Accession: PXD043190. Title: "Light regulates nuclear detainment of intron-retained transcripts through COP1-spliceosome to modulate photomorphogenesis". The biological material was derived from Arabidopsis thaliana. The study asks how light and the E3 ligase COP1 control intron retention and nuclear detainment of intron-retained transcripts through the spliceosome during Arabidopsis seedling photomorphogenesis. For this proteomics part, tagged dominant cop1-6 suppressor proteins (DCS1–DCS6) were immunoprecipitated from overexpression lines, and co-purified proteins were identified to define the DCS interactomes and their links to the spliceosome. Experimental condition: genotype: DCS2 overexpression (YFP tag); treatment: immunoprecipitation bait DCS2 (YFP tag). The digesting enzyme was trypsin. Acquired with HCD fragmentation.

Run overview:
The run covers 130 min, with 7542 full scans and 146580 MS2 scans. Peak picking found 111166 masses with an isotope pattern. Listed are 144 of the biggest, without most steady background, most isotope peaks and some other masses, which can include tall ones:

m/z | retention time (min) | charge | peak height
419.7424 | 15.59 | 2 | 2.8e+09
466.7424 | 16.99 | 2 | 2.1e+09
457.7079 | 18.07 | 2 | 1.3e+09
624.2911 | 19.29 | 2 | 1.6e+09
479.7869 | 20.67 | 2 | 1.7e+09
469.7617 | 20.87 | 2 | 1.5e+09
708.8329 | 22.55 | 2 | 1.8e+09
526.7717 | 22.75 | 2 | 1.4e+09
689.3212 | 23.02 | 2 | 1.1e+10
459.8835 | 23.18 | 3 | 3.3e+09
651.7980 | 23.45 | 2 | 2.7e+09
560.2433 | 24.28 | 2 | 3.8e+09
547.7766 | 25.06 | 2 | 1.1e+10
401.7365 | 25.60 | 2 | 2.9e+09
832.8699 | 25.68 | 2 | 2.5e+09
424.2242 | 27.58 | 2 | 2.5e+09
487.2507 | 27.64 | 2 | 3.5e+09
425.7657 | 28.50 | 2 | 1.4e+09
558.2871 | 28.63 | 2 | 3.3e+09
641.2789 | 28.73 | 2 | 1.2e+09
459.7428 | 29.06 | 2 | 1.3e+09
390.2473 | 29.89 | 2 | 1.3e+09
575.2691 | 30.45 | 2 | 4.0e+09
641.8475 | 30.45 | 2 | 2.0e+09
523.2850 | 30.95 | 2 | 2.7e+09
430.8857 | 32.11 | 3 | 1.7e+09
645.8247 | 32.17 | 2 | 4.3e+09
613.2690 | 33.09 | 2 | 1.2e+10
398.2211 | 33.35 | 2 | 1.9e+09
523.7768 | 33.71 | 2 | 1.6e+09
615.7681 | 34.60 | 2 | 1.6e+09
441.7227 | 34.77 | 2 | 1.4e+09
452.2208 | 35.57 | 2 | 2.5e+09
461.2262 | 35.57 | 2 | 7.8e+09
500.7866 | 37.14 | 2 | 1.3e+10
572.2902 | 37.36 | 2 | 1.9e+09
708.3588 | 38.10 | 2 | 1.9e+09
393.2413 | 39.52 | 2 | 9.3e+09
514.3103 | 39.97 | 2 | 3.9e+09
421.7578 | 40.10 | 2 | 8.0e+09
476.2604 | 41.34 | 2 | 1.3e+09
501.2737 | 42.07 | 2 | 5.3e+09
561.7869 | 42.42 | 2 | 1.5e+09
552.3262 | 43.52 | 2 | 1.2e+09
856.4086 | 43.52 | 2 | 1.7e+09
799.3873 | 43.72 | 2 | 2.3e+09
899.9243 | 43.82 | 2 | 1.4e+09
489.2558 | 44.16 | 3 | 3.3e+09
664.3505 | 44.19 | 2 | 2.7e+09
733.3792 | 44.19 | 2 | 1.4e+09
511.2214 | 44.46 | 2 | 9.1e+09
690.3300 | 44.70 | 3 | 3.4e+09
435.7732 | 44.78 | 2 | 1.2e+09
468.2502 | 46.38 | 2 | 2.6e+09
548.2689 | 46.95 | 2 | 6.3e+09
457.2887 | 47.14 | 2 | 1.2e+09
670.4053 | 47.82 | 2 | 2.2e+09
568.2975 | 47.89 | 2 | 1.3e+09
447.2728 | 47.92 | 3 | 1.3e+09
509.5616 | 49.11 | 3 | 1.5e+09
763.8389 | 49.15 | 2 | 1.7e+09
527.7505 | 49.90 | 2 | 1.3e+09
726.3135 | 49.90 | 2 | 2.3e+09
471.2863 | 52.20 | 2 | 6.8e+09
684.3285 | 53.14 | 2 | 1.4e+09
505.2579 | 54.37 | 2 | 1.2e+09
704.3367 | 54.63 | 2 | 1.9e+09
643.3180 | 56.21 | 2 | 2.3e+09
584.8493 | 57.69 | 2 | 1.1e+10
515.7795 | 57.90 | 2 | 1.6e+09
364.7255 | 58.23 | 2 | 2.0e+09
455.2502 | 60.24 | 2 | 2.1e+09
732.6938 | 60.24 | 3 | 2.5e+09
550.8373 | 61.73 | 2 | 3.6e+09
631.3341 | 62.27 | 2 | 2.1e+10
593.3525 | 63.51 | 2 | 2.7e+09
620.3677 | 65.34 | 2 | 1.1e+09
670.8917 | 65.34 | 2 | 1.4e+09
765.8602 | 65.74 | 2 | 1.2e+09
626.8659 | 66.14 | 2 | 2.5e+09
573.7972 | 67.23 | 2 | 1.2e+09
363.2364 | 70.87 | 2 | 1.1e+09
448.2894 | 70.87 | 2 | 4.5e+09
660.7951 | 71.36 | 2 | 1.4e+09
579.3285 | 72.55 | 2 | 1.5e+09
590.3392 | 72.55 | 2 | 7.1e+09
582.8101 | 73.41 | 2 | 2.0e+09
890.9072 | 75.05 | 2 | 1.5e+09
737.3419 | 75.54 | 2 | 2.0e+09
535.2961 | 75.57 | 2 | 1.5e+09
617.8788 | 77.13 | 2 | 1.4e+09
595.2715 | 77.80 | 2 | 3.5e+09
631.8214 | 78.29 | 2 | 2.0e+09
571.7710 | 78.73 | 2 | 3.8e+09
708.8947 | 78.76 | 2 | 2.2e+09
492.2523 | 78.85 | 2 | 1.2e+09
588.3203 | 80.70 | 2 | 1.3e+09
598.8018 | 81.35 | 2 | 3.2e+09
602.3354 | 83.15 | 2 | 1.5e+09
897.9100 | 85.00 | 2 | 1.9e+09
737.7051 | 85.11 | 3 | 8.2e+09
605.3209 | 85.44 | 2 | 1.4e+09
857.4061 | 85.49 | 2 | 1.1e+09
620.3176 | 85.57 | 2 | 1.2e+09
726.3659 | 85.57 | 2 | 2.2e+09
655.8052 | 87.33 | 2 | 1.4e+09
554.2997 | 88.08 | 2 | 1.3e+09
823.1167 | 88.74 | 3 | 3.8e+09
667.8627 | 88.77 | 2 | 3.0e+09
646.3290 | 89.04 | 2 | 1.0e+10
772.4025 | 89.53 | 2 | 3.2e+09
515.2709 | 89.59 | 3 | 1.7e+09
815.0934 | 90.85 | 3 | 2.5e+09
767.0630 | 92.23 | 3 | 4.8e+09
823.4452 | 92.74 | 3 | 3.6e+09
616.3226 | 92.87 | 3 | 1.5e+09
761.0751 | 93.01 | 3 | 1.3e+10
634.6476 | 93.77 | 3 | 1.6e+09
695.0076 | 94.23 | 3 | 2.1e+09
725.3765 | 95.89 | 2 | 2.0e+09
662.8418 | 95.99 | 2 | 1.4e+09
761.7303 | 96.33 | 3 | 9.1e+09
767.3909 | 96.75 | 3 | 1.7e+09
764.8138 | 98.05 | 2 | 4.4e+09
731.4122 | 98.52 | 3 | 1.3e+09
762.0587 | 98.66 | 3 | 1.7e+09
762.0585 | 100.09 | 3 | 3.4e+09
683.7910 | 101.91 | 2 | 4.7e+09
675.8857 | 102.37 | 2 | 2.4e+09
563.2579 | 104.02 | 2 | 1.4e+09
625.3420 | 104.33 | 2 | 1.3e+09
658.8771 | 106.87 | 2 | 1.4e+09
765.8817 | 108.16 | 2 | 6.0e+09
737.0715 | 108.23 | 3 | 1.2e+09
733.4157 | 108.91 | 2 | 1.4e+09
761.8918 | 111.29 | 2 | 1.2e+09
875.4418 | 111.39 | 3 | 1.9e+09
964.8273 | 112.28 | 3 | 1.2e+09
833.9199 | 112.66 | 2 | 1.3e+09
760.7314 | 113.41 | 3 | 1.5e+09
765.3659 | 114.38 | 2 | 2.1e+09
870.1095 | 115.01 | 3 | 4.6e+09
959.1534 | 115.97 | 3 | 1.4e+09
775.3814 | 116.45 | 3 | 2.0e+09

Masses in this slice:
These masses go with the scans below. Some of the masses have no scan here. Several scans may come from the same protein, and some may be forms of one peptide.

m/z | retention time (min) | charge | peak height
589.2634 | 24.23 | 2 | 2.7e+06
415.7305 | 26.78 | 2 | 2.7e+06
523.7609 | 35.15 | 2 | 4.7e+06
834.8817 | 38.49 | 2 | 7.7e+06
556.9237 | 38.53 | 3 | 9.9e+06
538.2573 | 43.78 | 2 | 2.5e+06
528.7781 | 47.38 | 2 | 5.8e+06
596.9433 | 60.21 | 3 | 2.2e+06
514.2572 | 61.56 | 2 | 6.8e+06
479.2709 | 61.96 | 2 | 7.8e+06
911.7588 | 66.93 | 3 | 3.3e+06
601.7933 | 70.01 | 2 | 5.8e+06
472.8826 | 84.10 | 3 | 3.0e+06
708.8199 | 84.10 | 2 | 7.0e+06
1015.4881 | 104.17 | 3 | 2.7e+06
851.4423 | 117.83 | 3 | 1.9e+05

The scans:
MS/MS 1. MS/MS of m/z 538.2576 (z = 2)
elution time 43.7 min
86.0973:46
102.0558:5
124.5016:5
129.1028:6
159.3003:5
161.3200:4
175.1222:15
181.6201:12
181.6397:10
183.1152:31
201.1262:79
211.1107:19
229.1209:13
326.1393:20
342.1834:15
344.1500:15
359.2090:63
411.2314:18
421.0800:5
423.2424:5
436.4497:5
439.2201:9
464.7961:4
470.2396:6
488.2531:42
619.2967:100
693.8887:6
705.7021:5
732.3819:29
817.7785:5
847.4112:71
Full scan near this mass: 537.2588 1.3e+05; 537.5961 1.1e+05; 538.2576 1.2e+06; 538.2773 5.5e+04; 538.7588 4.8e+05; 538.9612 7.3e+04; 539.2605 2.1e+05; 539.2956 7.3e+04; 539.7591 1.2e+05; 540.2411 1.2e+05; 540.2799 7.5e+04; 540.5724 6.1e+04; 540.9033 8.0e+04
Suggested sequence: EVDIMEPSR (0.99)
Identified fragments:
- 86.0973: immonium L/I
- 102.0558: a1+
- 175.1222: y1+
- 201.1262: a2+
- 211.1107: b2-H2O+
- 229.1209: b2+
- 326.1393: b3-H2O+
- 342.1834: y3-NH3+
- 344.1500: b3+
- 359.2090: y3+
- 470.2396: y4-H2O+
- 488.2531: y4+
- 619.2967: y5+
- 732.3819: y6+
- 847.4112: y7+

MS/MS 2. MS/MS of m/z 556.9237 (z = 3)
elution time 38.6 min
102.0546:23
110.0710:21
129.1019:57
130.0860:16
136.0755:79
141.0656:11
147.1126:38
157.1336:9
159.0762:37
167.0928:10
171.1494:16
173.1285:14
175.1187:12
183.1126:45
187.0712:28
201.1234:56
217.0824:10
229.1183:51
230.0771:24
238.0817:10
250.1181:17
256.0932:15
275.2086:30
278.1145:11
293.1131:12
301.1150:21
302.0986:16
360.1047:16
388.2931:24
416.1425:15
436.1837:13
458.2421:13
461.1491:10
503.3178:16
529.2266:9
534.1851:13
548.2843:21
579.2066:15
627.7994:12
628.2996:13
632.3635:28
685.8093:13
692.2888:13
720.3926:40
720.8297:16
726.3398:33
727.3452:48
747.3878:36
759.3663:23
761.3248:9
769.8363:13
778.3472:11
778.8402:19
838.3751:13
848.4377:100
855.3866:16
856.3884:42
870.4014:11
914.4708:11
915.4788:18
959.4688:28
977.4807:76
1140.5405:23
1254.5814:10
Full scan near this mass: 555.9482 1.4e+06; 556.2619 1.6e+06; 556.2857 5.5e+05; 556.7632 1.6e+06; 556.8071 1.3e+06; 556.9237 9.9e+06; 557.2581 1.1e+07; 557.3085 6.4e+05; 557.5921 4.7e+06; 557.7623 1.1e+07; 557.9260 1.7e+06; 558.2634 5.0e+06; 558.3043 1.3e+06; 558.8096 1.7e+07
Suggested sequence: LDADNYETDEDLKK (0.99)
Identified fragments:
- 102.0546: immonium E
- 129.1019: y1-H2O+
- 130.0860: y1-NH3+
- 136.0755: immonium Y
- 147.1126: y1+
- 159.0762: int DA-CO
- 187.0712: int DA
- 201.1234: a2+
- 217.0824: int TD
- 229.1183: b2+
- 230.0771: int DN
- 250.1181: int NY-CO
- 275.2086: y2+
- 278.1145: int NY
- 293.1131: int YE
- 301.1150: int ADN
- 302.0986: int DAD
- 360.1047: int DED
- 388.2931: y3+
- 416.1425: int DADN
- 461.1491: int TDED
- 503.3178: y4+
- 529.2266: b5+
- 627.7994: y10++
- 628.2996: y10++ 13C
- 632.3635: y5+
- 692.2888: b6+
- 720.8297: y12++
- 747.3878: y6+
- 769.8363: y13-NH3++
- 778.3472: y13++
- 848.4377: y7+
- 959.4688: y8-H2O+
- 977.4807: y8+
- 1140.5405: y9+
- 1254.5814: y10+

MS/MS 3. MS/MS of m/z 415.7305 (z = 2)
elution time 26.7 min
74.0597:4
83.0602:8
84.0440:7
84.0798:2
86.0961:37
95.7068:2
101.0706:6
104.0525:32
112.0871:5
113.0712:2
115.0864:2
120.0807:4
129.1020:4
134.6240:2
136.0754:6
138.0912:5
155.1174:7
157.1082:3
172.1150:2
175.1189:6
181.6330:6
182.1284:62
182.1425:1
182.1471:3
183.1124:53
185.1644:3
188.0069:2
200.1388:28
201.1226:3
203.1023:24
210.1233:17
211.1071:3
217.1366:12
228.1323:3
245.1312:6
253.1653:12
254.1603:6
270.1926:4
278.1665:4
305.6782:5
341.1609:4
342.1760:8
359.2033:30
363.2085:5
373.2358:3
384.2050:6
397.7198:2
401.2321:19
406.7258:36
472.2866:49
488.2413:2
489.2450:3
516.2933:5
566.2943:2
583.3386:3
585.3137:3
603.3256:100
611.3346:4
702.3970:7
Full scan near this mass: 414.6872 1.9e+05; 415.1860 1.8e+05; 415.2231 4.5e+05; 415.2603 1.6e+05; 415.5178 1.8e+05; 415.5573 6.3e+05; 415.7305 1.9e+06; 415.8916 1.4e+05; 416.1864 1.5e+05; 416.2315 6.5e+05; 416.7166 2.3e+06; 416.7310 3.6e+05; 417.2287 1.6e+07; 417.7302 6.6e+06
Suggested sequence: QVMIRPS (0.99)
Identified fragments:
- 84.0440: immonium Q-NH3
- 86.0961: immonium L/I
- 101.0706: a1+
- 104.0525: immonium M
- 112.0871: immonium R-NH3
- 200.1388: a2+
- 203.1023: y2+
- 210.1233: b2-H2O+
- 211.1071: b2-NH3+
- 217.1366: int MI-CO
- 228.1323: b2+
- 245.1312: int MI
- 254.1603: int RP
- 270.1926: int IR
- 305.6782: b5-H2O++
- 341.1609: b3-H2O+
- 342.1760: y3-NH3+
- 359.2033: y3+
- 363.2085: b6++
- 401.2321: int MIR
- 406.7258: precursor-H2O++
- 472.2866: y4+
- 585.3137: y5-H2O+
- 603.3256: y5+
- 611.3346: b5-NH3+
- 702.3970: y6+

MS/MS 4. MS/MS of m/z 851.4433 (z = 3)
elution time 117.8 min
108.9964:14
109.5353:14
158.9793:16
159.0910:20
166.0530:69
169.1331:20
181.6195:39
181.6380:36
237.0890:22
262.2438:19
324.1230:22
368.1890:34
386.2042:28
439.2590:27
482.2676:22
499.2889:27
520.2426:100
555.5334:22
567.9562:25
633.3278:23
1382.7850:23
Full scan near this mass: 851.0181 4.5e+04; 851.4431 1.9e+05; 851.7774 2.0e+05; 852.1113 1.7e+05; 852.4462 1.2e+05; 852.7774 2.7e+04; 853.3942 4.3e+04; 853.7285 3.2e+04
Suggested sequence: QSAVIPLLDLAQQQNGGWLPVSAM(+15.99) (0.90)
Identified fragments:
- 159.0910: immonium W
- 166.0530: y1+
- 237.0890: y2+
- 324.1230: y3+
- 368.1890: b4-H2O+
- 386.2042: b4+
- 482.2676: b5-NH3+
- 499.2889: b5+
- 520.2426: y5+
- 633.3278: y6+

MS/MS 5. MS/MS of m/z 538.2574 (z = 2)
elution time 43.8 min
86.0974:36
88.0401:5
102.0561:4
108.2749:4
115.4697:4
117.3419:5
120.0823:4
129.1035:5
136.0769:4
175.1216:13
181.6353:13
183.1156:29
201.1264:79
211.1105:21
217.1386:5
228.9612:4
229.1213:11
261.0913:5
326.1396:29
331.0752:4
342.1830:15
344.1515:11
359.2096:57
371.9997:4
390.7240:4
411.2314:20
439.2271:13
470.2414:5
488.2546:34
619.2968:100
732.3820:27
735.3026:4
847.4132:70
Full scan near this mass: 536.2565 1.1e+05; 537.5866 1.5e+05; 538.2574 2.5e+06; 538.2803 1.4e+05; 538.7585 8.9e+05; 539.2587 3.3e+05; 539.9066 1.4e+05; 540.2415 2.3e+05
Same precursor as scan 1 and at about the same time. Recurring here: scan 1's b2+, b3+, y1+, y3+, y4+, y5+, y6+ and y7+.
Suggested sequence: EVDIMEPSR (0.99)
Identified fragments:
- 86.0974: immonium L/I
- 88.0401: immonium D
- 102.0561: a1+
- 175.1216: y1+
- 201.1264: a2+
- 211.1105: b2-H2O+
- 229.1213: b2+
- 326.1396: b3-H2O+
- 342.1830: y3-NH3+
- 344.1515: b3+
- 359.2096: y3+
- 439.2271: b4-H2O+
- 470.2414: y4-H2O+
- 488.2546: y4+
- 619.2968: y5+
- 732.3820: y6+
- 847.4132: y7+

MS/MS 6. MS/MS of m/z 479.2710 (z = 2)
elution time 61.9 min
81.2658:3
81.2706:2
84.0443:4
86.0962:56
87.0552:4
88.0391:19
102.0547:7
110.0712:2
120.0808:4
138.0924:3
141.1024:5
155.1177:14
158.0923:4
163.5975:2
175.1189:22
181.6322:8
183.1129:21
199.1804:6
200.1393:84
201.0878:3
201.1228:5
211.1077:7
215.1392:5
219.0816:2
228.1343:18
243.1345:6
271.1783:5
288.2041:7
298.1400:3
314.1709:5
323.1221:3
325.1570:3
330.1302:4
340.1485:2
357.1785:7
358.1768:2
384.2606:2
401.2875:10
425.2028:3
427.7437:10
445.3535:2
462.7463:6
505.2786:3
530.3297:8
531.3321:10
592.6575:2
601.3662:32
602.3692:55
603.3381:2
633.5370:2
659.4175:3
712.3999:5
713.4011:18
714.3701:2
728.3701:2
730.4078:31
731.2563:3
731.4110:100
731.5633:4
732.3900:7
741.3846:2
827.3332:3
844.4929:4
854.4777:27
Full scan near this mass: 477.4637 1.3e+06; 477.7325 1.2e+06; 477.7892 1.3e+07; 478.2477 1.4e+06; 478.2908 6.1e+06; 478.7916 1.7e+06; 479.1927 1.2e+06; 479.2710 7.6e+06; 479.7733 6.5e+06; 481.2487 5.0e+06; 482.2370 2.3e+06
Suggested sequence: NLEAEILR (0.99)
Identified fragments:
- 84.0443: immonium E-H2O
- 86.0962: immonium L/I
- 87.0552: a1+
- 102.0547: immonium E
- 158.0923: y1-NH3+
- 175.1189: y1+
- 200.1393: a2+
- 201.0878: int EA
- 211.1077: b2-NH3+
- 215.1392: int LE-CO
- 228.1343: b2+
- 243.1345: int LE
- 271.1783: y2-NH3+
- 288.2041: y2+
- 314.1709: int LEA
- 330.1302: int EAE
- 340.1485: b3-NH3+
- 357.1785: b3+
- 384.2606: y3-NH3+
- 401.2875: y3+
- 530.3297: y4+
- 601.3662: y5+
- 712.3999: y6-H2O+
- 730.4078: y6+

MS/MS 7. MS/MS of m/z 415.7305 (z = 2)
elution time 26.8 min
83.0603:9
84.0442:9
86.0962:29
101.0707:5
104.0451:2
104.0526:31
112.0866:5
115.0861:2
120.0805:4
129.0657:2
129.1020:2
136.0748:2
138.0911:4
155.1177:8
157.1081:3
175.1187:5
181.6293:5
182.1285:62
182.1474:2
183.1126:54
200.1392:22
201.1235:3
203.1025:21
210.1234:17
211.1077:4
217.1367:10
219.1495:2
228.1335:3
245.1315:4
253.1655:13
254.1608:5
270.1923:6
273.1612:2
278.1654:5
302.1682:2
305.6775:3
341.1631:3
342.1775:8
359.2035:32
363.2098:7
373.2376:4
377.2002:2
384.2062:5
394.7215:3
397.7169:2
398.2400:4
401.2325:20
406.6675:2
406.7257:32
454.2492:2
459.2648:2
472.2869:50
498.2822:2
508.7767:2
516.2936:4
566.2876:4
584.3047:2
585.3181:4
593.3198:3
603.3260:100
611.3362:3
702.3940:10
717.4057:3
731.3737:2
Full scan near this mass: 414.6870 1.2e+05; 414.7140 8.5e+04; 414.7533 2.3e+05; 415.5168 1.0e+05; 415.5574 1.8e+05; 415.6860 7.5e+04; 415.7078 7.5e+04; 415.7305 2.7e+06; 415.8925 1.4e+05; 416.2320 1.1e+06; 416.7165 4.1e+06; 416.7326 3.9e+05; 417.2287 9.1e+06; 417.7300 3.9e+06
Same precursor as scan 3 and at about the same time. Recurring here: scan 3's b2+, b6++, y2+, y3+, y4+, y5+ and y6+.
Suggested sequence: QVMIRPS (0.99)
Identified fragments:
- 84.0442: immonium Q-NH3
- 86.0962: immonium L/I
- 101.0707: a1+
- 104.0526: immonium M
- 112.0866: immonium R-NH3
- 200.1392: a2+
- 203.1025: y2+
- 210.1234: b2-H2O+
- 211.1077: b2-NH3+
- 217.1367: int MI-CO
- 228.1335: b2+
- 245.1315: int MI
- 254.1608: int RP
- 270.1923: int IR
- 302.1682: y5++
- 305.6775: b5-H2O++
- 341.1631: b3-H2O+
- 342.1775: y3-NH3+
- 359.2035: y3+
- 363.2098: b6++
- 401.2325: int MIR
- 406.7257: precursor-H2O++
- 454.2492: b4-H2O+
- 472.2869: y4+
- 498.2822: int MIRP
- 585.3181: y5-H2O+
- 603.3260: y5+
- 611.3362: b5-NH3+
- 702.3940: y6+

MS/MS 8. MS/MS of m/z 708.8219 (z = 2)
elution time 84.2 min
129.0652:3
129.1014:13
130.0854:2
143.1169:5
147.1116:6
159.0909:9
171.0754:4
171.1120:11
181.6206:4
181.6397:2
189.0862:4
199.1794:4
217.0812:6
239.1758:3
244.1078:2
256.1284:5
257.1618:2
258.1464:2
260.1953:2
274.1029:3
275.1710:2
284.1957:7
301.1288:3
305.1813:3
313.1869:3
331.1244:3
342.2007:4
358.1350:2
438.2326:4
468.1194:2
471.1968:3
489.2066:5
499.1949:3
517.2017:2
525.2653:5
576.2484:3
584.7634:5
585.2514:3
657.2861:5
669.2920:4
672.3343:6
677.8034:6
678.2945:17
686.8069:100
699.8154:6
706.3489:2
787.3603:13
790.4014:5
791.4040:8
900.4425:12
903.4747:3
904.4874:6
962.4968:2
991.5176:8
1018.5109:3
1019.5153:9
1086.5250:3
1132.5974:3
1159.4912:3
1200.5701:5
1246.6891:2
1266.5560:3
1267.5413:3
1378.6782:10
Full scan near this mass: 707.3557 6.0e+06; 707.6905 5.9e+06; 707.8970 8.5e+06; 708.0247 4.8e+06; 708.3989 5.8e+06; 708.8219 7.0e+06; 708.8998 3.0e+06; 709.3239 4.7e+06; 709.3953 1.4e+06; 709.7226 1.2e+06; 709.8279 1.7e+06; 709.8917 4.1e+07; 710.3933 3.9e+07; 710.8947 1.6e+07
Suggested sequence: TDGGWIDFSYQK (0.99)
Identified fragments:
- 129.1014: y1-H2O+
- 130.0854: y1-NH3+
- 147.1116: y1+
- 159.0909: immonium W
- 189.0862: a2+
- 217.0812: b2+
- 257.1618: y2-H2O+
- 258.1464: y2-NH3+
- 274.1029: b3+
- 275.1710: y2+
- 301.1288: int GGW
- 331.1244: b4+
- 438.2326: y3+
- 489.2066: a5+
- 499.1949: b5-H2O+
- 517.2017: b5+
- 525.2653: y4+
- 672.3343: y5+
- 699.8154: precursor-H2O++
- 787.3603: y6+
- 900.4425: y7+
- 1086.5250: y8+
- 1200.5701: y10+
Probably co-isolated: VALLDLGNNSISAK [z=2] - b2+ 171.1120, b3+ 284.1957, y3+ 305.1813, y8+ 790.4014, y10+ 1018.5109

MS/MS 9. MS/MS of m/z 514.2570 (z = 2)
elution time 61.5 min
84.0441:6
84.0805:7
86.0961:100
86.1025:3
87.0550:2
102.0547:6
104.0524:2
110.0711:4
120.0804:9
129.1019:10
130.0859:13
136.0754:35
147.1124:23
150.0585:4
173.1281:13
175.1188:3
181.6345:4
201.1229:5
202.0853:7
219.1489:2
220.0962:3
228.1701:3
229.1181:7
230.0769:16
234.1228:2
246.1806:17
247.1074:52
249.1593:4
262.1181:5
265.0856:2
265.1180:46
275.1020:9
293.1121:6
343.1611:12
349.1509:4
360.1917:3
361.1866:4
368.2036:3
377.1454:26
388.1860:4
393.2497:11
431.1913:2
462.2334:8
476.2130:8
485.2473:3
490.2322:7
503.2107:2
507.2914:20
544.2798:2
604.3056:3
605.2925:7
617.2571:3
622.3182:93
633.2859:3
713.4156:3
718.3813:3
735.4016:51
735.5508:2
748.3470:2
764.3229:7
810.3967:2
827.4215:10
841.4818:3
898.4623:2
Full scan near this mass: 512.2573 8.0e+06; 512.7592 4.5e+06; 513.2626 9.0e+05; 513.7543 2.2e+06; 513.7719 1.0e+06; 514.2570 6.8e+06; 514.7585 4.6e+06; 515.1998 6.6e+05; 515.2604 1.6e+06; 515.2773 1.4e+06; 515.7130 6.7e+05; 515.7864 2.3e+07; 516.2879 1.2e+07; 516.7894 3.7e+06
Suggested sequence: EYIDNFVK (0.99)
Identified fragments:
- 84.0441: immonium E-H2O
- 84.0805: immonium K-NH3
- 86.0961: immonium L/I
- 87.0550: immonium N
- 102.0547: a1+
- 120.0804: immonium F
- 129.1019: y1-H2O+
- 130.0859: y1-NH3+
- 136.0754: immonium Y
- 147.1124: y1+
- 201.1229: int ID-CO
- 228.1701: y2-H2O+
- 229.1181: int ID
- 230.0769: int DN
- 234.1228: int NF-CO
- 246.1806: y2+
- 262.1181: int NF
- 265.1180: a2+
- 275.1020: b2-H2O+
- 293.1121: b2+
- 343.1611: int IDN
- 361.1866: int NFV
- 368.2036: y6++
- 377.1454: int DNF
- 388.1860: b3-H2O+
- 393.2497: y3+
- 476.2130: int DNFV
- 490.2322: int IDNF
- 503.2107: b4-H2O+
- 507.2914: y4+
- 604.3056: y5-H2O+
- 605.2925: y5-NH3+
- 617.2571: b5-H2O+
- 622.3182: y5+
- 718.3813: y6-NH3+
- 735.4016: y6+
- 764.3229: b6-H2O+
- 898.4623: y7+

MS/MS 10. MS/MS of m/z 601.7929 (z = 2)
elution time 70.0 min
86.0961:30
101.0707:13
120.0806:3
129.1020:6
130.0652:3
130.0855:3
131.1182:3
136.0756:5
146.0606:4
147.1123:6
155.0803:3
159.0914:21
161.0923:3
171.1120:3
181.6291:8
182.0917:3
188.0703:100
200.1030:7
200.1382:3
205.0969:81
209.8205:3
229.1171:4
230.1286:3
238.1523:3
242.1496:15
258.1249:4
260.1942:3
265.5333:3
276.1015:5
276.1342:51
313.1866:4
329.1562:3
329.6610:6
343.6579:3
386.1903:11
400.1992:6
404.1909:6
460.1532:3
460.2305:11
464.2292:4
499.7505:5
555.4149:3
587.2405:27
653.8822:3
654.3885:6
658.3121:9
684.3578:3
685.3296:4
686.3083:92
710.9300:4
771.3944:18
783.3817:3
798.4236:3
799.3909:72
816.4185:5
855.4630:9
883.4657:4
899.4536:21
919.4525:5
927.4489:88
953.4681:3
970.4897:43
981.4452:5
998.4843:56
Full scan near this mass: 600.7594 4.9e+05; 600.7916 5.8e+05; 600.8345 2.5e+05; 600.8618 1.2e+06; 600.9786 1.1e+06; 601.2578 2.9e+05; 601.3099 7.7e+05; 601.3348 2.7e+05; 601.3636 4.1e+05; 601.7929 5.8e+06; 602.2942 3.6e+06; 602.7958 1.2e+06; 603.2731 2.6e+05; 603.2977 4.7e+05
Suggested sequence: DGREEVIQAW (0.99)
Identified fragments:
- 86.0961: immonium L/I
- 101.0707: immonium Q
- 159.0914: immonium W
- 200.1030: int QA
- 205.0969: y1+
- 229.1171: int EV
- 242.1496: int IQ
- 258.1249: y2-H2O+
- 276.1342: y2+
- 313.1866: int IQA
- 329.1562: b3+
- 343.6579: b6++
- 400.1992: b7++
- 404.1909: y3+
- 464.2292: b8++
- 499.7505: b9++
- 587.2405: b5+
- 658.3121: a6+
- 686.3083: b6+
- 771.3944: a7+
- 799.3909: b7+
- 899.4536: a8+
- 927.4489: b8+
- 970.4897: a9+
- 998.4843: b9+

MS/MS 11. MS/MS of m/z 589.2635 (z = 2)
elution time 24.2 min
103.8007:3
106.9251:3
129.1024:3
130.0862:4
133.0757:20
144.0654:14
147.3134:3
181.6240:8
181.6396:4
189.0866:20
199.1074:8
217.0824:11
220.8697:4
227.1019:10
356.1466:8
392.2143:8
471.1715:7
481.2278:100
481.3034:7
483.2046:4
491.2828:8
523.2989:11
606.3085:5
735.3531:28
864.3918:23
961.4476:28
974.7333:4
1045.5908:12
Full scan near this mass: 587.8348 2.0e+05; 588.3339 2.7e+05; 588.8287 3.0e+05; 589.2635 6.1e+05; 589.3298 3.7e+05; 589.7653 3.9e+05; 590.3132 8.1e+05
Suggested sequence: DTPEEDVSSAK (0.99)
Identified fragments:
- 129.1024: y1-H2O+
- 130.0862: y1-NH3+
- 189.0866: a2+
- 199.1074: int TP
- 217.0824: b2+
- 227.1019: int PE
- 356.1466: int PEE
- 392.2143: y4+
- 471.1715: int PEED
- 481.2278: y9++
- 491.2828: y5+
- 606.3085: y6+
- 735.3531: y7+
- 864.3918: y8+
- 961.4476: y9+

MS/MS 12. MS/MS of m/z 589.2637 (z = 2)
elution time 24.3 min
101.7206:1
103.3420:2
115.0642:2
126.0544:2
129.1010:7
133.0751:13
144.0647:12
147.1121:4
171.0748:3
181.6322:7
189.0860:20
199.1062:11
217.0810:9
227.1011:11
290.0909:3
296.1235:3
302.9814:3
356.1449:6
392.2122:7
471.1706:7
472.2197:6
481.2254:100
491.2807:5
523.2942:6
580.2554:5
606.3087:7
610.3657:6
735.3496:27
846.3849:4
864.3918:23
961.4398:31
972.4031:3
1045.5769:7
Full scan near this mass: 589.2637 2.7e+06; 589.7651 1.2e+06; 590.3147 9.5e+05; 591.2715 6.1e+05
Same precursor as scan 11 and at about the same time. The peaks in common include scan 11's b2+, y4+, y5+, y6+, y7+, y8+, y9+ and y9++.
Suggested sequence: DTPEEDVSSAK (0.99)
Identified fragments:
- 129.1010: y1-H2O+
- 147.1121: y1+
- 189.0860: a2+
- 199.1062: int TP
- 217.0810: b2+
- 227.1011: int PE
- 296.1235: b3-H2O+
- 356.1449: int PEE
- 392.2122: y4+
- 471.1706: int PEED
- 472.2197: y9-H2O++
- 481.2254: y9++
- 491.2807: y5+
- 580.2554: precursor-H2O++
- 606.3087: y6+
- 735.3496: y7+
- 846.3849: y8-H2O+
- 864.3918: y8+
- 961.4398: y9+

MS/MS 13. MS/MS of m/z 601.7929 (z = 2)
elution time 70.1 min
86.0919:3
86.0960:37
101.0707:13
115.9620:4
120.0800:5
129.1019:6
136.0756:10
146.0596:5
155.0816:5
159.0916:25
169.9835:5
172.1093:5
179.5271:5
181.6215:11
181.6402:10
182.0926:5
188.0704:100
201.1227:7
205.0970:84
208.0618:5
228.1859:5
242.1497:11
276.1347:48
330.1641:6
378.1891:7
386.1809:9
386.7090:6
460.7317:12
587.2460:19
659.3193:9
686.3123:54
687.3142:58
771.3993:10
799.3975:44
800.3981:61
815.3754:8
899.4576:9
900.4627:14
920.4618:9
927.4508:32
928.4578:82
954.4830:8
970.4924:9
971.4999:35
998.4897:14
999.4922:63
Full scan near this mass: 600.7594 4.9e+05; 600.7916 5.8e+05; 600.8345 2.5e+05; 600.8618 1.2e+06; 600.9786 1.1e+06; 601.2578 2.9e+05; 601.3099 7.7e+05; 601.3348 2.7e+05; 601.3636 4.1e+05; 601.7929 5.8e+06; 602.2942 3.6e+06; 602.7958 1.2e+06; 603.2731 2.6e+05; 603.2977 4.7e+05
The same precursor as scan 10 and at about the same time. Recurring here: scan 10's b5+, b6+, b7+, b8+, b9+, y1+ and y2+.
Suggested sequence: DGREEVIQAW (0.99)
Identified fragments:
- 86.0960: immonium L/I
- 101.0707: immonium Q
- 159.0916: immonium W
- 205.0970: y1+
- 276.1347: y2+
- 386.1809: y3-H2O+
- 587.2460: b5+
- 686.3123: b6+
- 771.3993: a7+
- 799.3975: b7+
- 899.4576: a8+
- 927.4508: b8+
- 970.4924: a9+
- 998.4897: b9+

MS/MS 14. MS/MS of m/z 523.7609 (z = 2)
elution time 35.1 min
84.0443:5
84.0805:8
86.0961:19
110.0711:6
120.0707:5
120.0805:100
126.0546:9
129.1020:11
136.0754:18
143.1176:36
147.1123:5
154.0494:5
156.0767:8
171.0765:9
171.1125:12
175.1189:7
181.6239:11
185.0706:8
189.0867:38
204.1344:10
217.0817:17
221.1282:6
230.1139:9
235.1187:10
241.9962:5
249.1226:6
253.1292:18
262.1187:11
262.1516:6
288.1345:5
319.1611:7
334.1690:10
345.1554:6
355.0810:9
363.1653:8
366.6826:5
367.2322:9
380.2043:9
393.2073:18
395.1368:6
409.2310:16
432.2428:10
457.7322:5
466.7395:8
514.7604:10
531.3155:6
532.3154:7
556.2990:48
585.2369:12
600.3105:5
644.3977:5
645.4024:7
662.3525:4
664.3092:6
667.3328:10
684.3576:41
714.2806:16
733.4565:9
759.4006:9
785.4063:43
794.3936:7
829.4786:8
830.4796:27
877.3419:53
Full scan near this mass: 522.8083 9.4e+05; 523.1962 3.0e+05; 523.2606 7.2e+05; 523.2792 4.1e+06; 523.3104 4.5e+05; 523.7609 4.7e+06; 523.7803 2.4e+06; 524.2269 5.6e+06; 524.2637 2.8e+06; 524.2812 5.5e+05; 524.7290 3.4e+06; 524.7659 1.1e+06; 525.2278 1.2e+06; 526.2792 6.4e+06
Suggested sequence: GGFTQFRPH (0.99)
Identified fragments:
- 84.0443: immonium Q-NH3
- 110.0711: immonium H
- 120.0805: immonium F
- 156.0767: y1+
- 221.1282: int FT-CO
- 230.1139: int TQ
- 235.1187: y2-H2O+
- 249.1226: int FT
- 253.1292: y2+
- 262.1187: b3+
- 334.1690: y5-NH3++
- 345.1554: b4-H2O+
- 363.1653: b4+
- 393.2073: y6++
- 409.2310: y3+
- 457.7322: y7-H2O++
- 466.7395: y7++
- 514.7604: precursor-H2O++
- 556.2990: y4+
- 667.3328: y5-NH3+
- 684.3576: y5+
- 785.4063: y6+
- 794.3936: b7+

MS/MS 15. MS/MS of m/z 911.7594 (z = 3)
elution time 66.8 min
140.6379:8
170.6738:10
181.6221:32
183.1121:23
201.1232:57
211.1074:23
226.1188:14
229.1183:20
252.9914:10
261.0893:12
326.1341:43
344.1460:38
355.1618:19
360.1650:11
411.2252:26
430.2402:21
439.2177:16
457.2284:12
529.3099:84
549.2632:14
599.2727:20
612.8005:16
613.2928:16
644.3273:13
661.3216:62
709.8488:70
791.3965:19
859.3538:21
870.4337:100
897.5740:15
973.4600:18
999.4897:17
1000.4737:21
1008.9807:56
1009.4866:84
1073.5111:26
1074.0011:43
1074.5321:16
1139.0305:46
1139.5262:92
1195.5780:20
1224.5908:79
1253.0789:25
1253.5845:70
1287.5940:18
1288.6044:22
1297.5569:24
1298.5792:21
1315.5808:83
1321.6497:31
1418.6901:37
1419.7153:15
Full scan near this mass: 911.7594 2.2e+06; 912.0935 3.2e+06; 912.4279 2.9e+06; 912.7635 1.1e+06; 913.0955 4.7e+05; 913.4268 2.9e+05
Suggested sequence: EVDIMEPSREEPPPQEPEDVGPTR (0.99)
Identified fragments:
- 201.1232: a2+
- 211.1074: b2-H2O+
- 226.1188: int PQ
- 229.1183: b2+
- 261.0893: int ME
- 326.1341: b3-H2O+
- 344.1460: b3+
- 355.1618: int PQE
- 430.2402: y4+
- 439.2177: b4-H2O+
- 457.2284: b4+
- 529.3099: y5+
- 549.2632: int PPPQE
- 612.8005: y11++
- 644.3273: y6+
- 661.3216: y12++
- 709.8488: y13++
- 870.4337: y8+
- 999.4897: y9+
- 1000.4737: y18-NH3++
- 1008.9807: y18++
- 1009.4866: y18++ 13C
- 1073.5111: y19++
- 1139.0305: y20++
- 1139.5262: y20++ 13C
- 1195.5780: y21++
- 1224.5908: y11+
- 1253.0789: y22++
- 1253.5845: y22++ 13C
- 1287.5940: a11+
- 1288.6044: a11+ 13C
- 1297.5569: b11-H2O+
- 1298.5792: b11-NH3+
- 1315.5808: b11+
- 1321.6497: y12+
- 1418.6901: y13+

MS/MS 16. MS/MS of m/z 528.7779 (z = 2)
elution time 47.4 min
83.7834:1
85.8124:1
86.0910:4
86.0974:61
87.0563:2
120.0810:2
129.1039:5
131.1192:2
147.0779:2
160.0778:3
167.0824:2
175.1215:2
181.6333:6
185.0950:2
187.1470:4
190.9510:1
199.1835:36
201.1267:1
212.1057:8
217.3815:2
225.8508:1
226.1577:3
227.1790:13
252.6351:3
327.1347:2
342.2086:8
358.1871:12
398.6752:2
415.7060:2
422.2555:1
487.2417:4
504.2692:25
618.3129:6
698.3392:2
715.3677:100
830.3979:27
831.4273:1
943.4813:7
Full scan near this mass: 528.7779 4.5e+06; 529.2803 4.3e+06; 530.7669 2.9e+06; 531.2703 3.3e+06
Suggested sequence: ILDPNPMTR (0.99)
Identified fragments:
- 86.0974: immonium L/I
- 87.0563: immonium N
- 175.1215: y1+
- 199.1835: a2+
- 212.1057: int PN
- 227.1790: b2+
- 252.6351: y4++
- 327.1347: int DPN
- 342.2086: b3+
- 358.1871: y6++
- 415.7060: y7++
- 487.2417: y4-NH3+
- 504.2692: y4+
- 618.3129: y5+
- 698.3392: y6-NH3+
- 715.3677: y6+
- 830.3979: y7+
- 943.4813: y8+

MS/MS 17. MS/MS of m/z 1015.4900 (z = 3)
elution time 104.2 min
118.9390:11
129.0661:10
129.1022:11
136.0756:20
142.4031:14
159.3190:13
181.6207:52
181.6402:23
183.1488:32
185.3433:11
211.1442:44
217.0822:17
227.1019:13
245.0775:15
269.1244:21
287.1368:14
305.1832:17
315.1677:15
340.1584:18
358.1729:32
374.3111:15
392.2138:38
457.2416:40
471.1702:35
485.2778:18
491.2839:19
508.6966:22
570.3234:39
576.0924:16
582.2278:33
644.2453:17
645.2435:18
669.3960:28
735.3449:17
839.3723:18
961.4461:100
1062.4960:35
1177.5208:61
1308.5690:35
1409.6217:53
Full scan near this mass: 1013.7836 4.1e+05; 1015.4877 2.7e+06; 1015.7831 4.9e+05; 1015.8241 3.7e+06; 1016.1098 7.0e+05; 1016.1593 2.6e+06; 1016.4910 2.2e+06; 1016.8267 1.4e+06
Relative to scan 12, the neutral mass is about 1866.94 Da heavier. The peaks in common include that scan's y4+, y5+, y7+ and y9+.
Suggested sequence: AGASAVLVADNVDEPLITMDTPEEDVSSAK (0.99)
Identified fragments:
- 129.0661: b2+
- 129.1022: y1-H2O+
- 183.1488: int PL-CO
- 211.1442: int PL
- 217.0822: int DT
- 227.1019: int EP
- 245.0775: int DE
- 269.1244: b4-H2O+
- 287.1368: b4+
- 305.1832: y3+
- 340.1584: b5-H2O+
- 358.1729: b5+
- 392.2138: y4+
- 457.2416: b6+
- 471.1702: int PEED
- 491.2839: y5+
- 570.3234: b7+
- 669.3960: b8+
- 735.3449: y7+
- 961.4461: y9+
- 1062.4960: y10+
- 1177.5208: y11+
- 1308.5690: y12+
- 1409.6217: y13+

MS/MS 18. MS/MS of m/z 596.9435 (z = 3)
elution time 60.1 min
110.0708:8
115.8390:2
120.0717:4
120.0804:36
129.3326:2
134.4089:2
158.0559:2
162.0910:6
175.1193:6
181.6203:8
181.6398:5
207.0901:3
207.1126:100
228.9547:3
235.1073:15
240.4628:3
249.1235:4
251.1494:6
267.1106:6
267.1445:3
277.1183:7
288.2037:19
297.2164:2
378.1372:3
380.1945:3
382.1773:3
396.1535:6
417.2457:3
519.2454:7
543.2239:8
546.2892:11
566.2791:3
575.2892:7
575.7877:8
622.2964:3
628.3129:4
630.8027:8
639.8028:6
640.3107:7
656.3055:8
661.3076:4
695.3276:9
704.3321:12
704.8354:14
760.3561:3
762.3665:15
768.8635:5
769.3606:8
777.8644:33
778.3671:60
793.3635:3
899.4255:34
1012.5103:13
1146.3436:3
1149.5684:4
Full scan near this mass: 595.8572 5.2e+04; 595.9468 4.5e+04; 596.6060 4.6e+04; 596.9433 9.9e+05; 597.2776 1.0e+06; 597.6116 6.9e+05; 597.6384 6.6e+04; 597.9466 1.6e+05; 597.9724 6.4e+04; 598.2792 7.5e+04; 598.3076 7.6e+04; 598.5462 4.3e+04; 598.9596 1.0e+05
Suggested sequence: SFFEEHLHTDEEIR (0.99)
Identified fragments:
- 110.0708: immonium H
- 120.0804: immonium F
- 175.1193: y1+
- 207.1126: a2+
- 235.1073: b2+
- 249.1235: int FE-CO
- 251.1494: int HL
- 267.1106: int EH
- 277.1183: int FE
- 288.2037: y2+
- 380.1945: int EHL
- 382.1773: b3+
- 396.1535: int EEH
- 417.2457: y3+
- 543.2239: int FEEH
- 546.2892: y4+
- 566.2791: y9-H2O++
- 575.2892: y9++
- 575.7877: y9++ 13C
- 630.8027: y10-H2O++
- 639.8028: y10++
- 661.3076: y5+
- 695.3276: y11-H2O++
- 704.3321: y11++
- 704.8354: y11++ 13C
- 762.3665: y6+
- 768.8635: y12-H2O++
- 769.3606: y12-NH3++
- 777.8644: y12++
- 778.3671: y12++ 13C
- 899.4255: y7+
- 1012.5103: y8+
- 1149.5684: y9+

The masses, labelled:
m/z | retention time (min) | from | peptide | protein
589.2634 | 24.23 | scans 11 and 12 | DTPEEDVSSAK | VSR3 (or a close relative)
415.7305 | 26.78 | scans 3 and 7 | QVMIRPS | RPS15AA (or a close relative)
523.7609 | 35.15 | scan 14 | GGFTQFRPH | VSR3 (or a close relative)
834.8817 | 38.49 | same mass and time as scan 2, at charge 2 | LDADNYETDEDLKK | ARD3 (or a close relative)
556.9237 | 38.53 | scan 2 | LDADNYETDEDLKK | ARD3 (or a close relative)
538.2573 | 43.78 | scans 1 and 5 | EVDIMEPSR | non-specific serine/threonine protein kinase (A0A7G2FA97)
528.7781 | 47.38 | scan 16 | ILDPNPMTR | non-specific serine/threonine protein kinase (A0A7G2FA97) (or a close relative)
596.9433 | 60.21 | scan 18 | SFFEEHLHTDEEIR | ARD3 (or a close relative)
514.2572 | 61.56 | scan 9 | EYIDNFVK | ARD3
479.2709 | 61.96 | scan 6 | NLEAEILR | Uncharacterized protein (A0A384KCV6)
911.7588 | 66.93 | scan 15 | EVDIMEPSREEPPPQEPEDVGPTR | non-specific serine/threonine protein kinase (A0A7G2FA97)
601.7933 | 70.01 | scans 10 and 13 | DGREEVIQAW | ARD3 (or a close relative)
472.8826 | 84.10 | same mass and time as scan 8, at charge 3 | TDGGWIDFSYQK | Uncharacterized protein (A0A384KCV6)
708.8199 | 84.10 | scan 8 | TDGGWIDFSYQK | Uncharacterized protein (A0A384KCV6)
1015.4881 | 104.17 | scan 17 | AGASAVLVADNVDEPLITMDTPEEDVSSAK | VSR3 (or a close relative)
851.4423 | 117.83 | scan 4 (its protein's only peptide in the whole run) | QSAVIPLLDLAQQQNGGWLPVSAM(+15.99) | At4g02580 (rests on one peptide)

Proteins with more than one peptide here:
- Scans 1, 5, 15 and 16: 3 peptides of non-specific serine/threonine protein kinase (AT9943_LOCUS19735, A0A7G2FA97). These scans cover residues 248-256 and 609-632 of its 654 residues. 1 of the peptides could also come from a close relative.
- Scans 2, 9, 10, 13 and 18: 4 peptides of Acireductone dioxygenase 3 (ARD3, Q8W108). These scans cover residues 7-16, 52-65, 94-107 and 181-188 of its 199 residues. 3 of the peptides could also come from a close relative.
- Scans 6 and 8: 2 peptides of Uncharacterized protein (At3g46630, A0A384KCV6). These scans cover residues 89-96 and 169-180 of its 207 residues.
- Scans 11, 12, 14 and 17: 3 peptides of Vacuolar-sorting receptor 3 (VSR3, O80977). These scans cover residues 115-144 and 227-235 of its 628 residues. Each could also come from a close relative.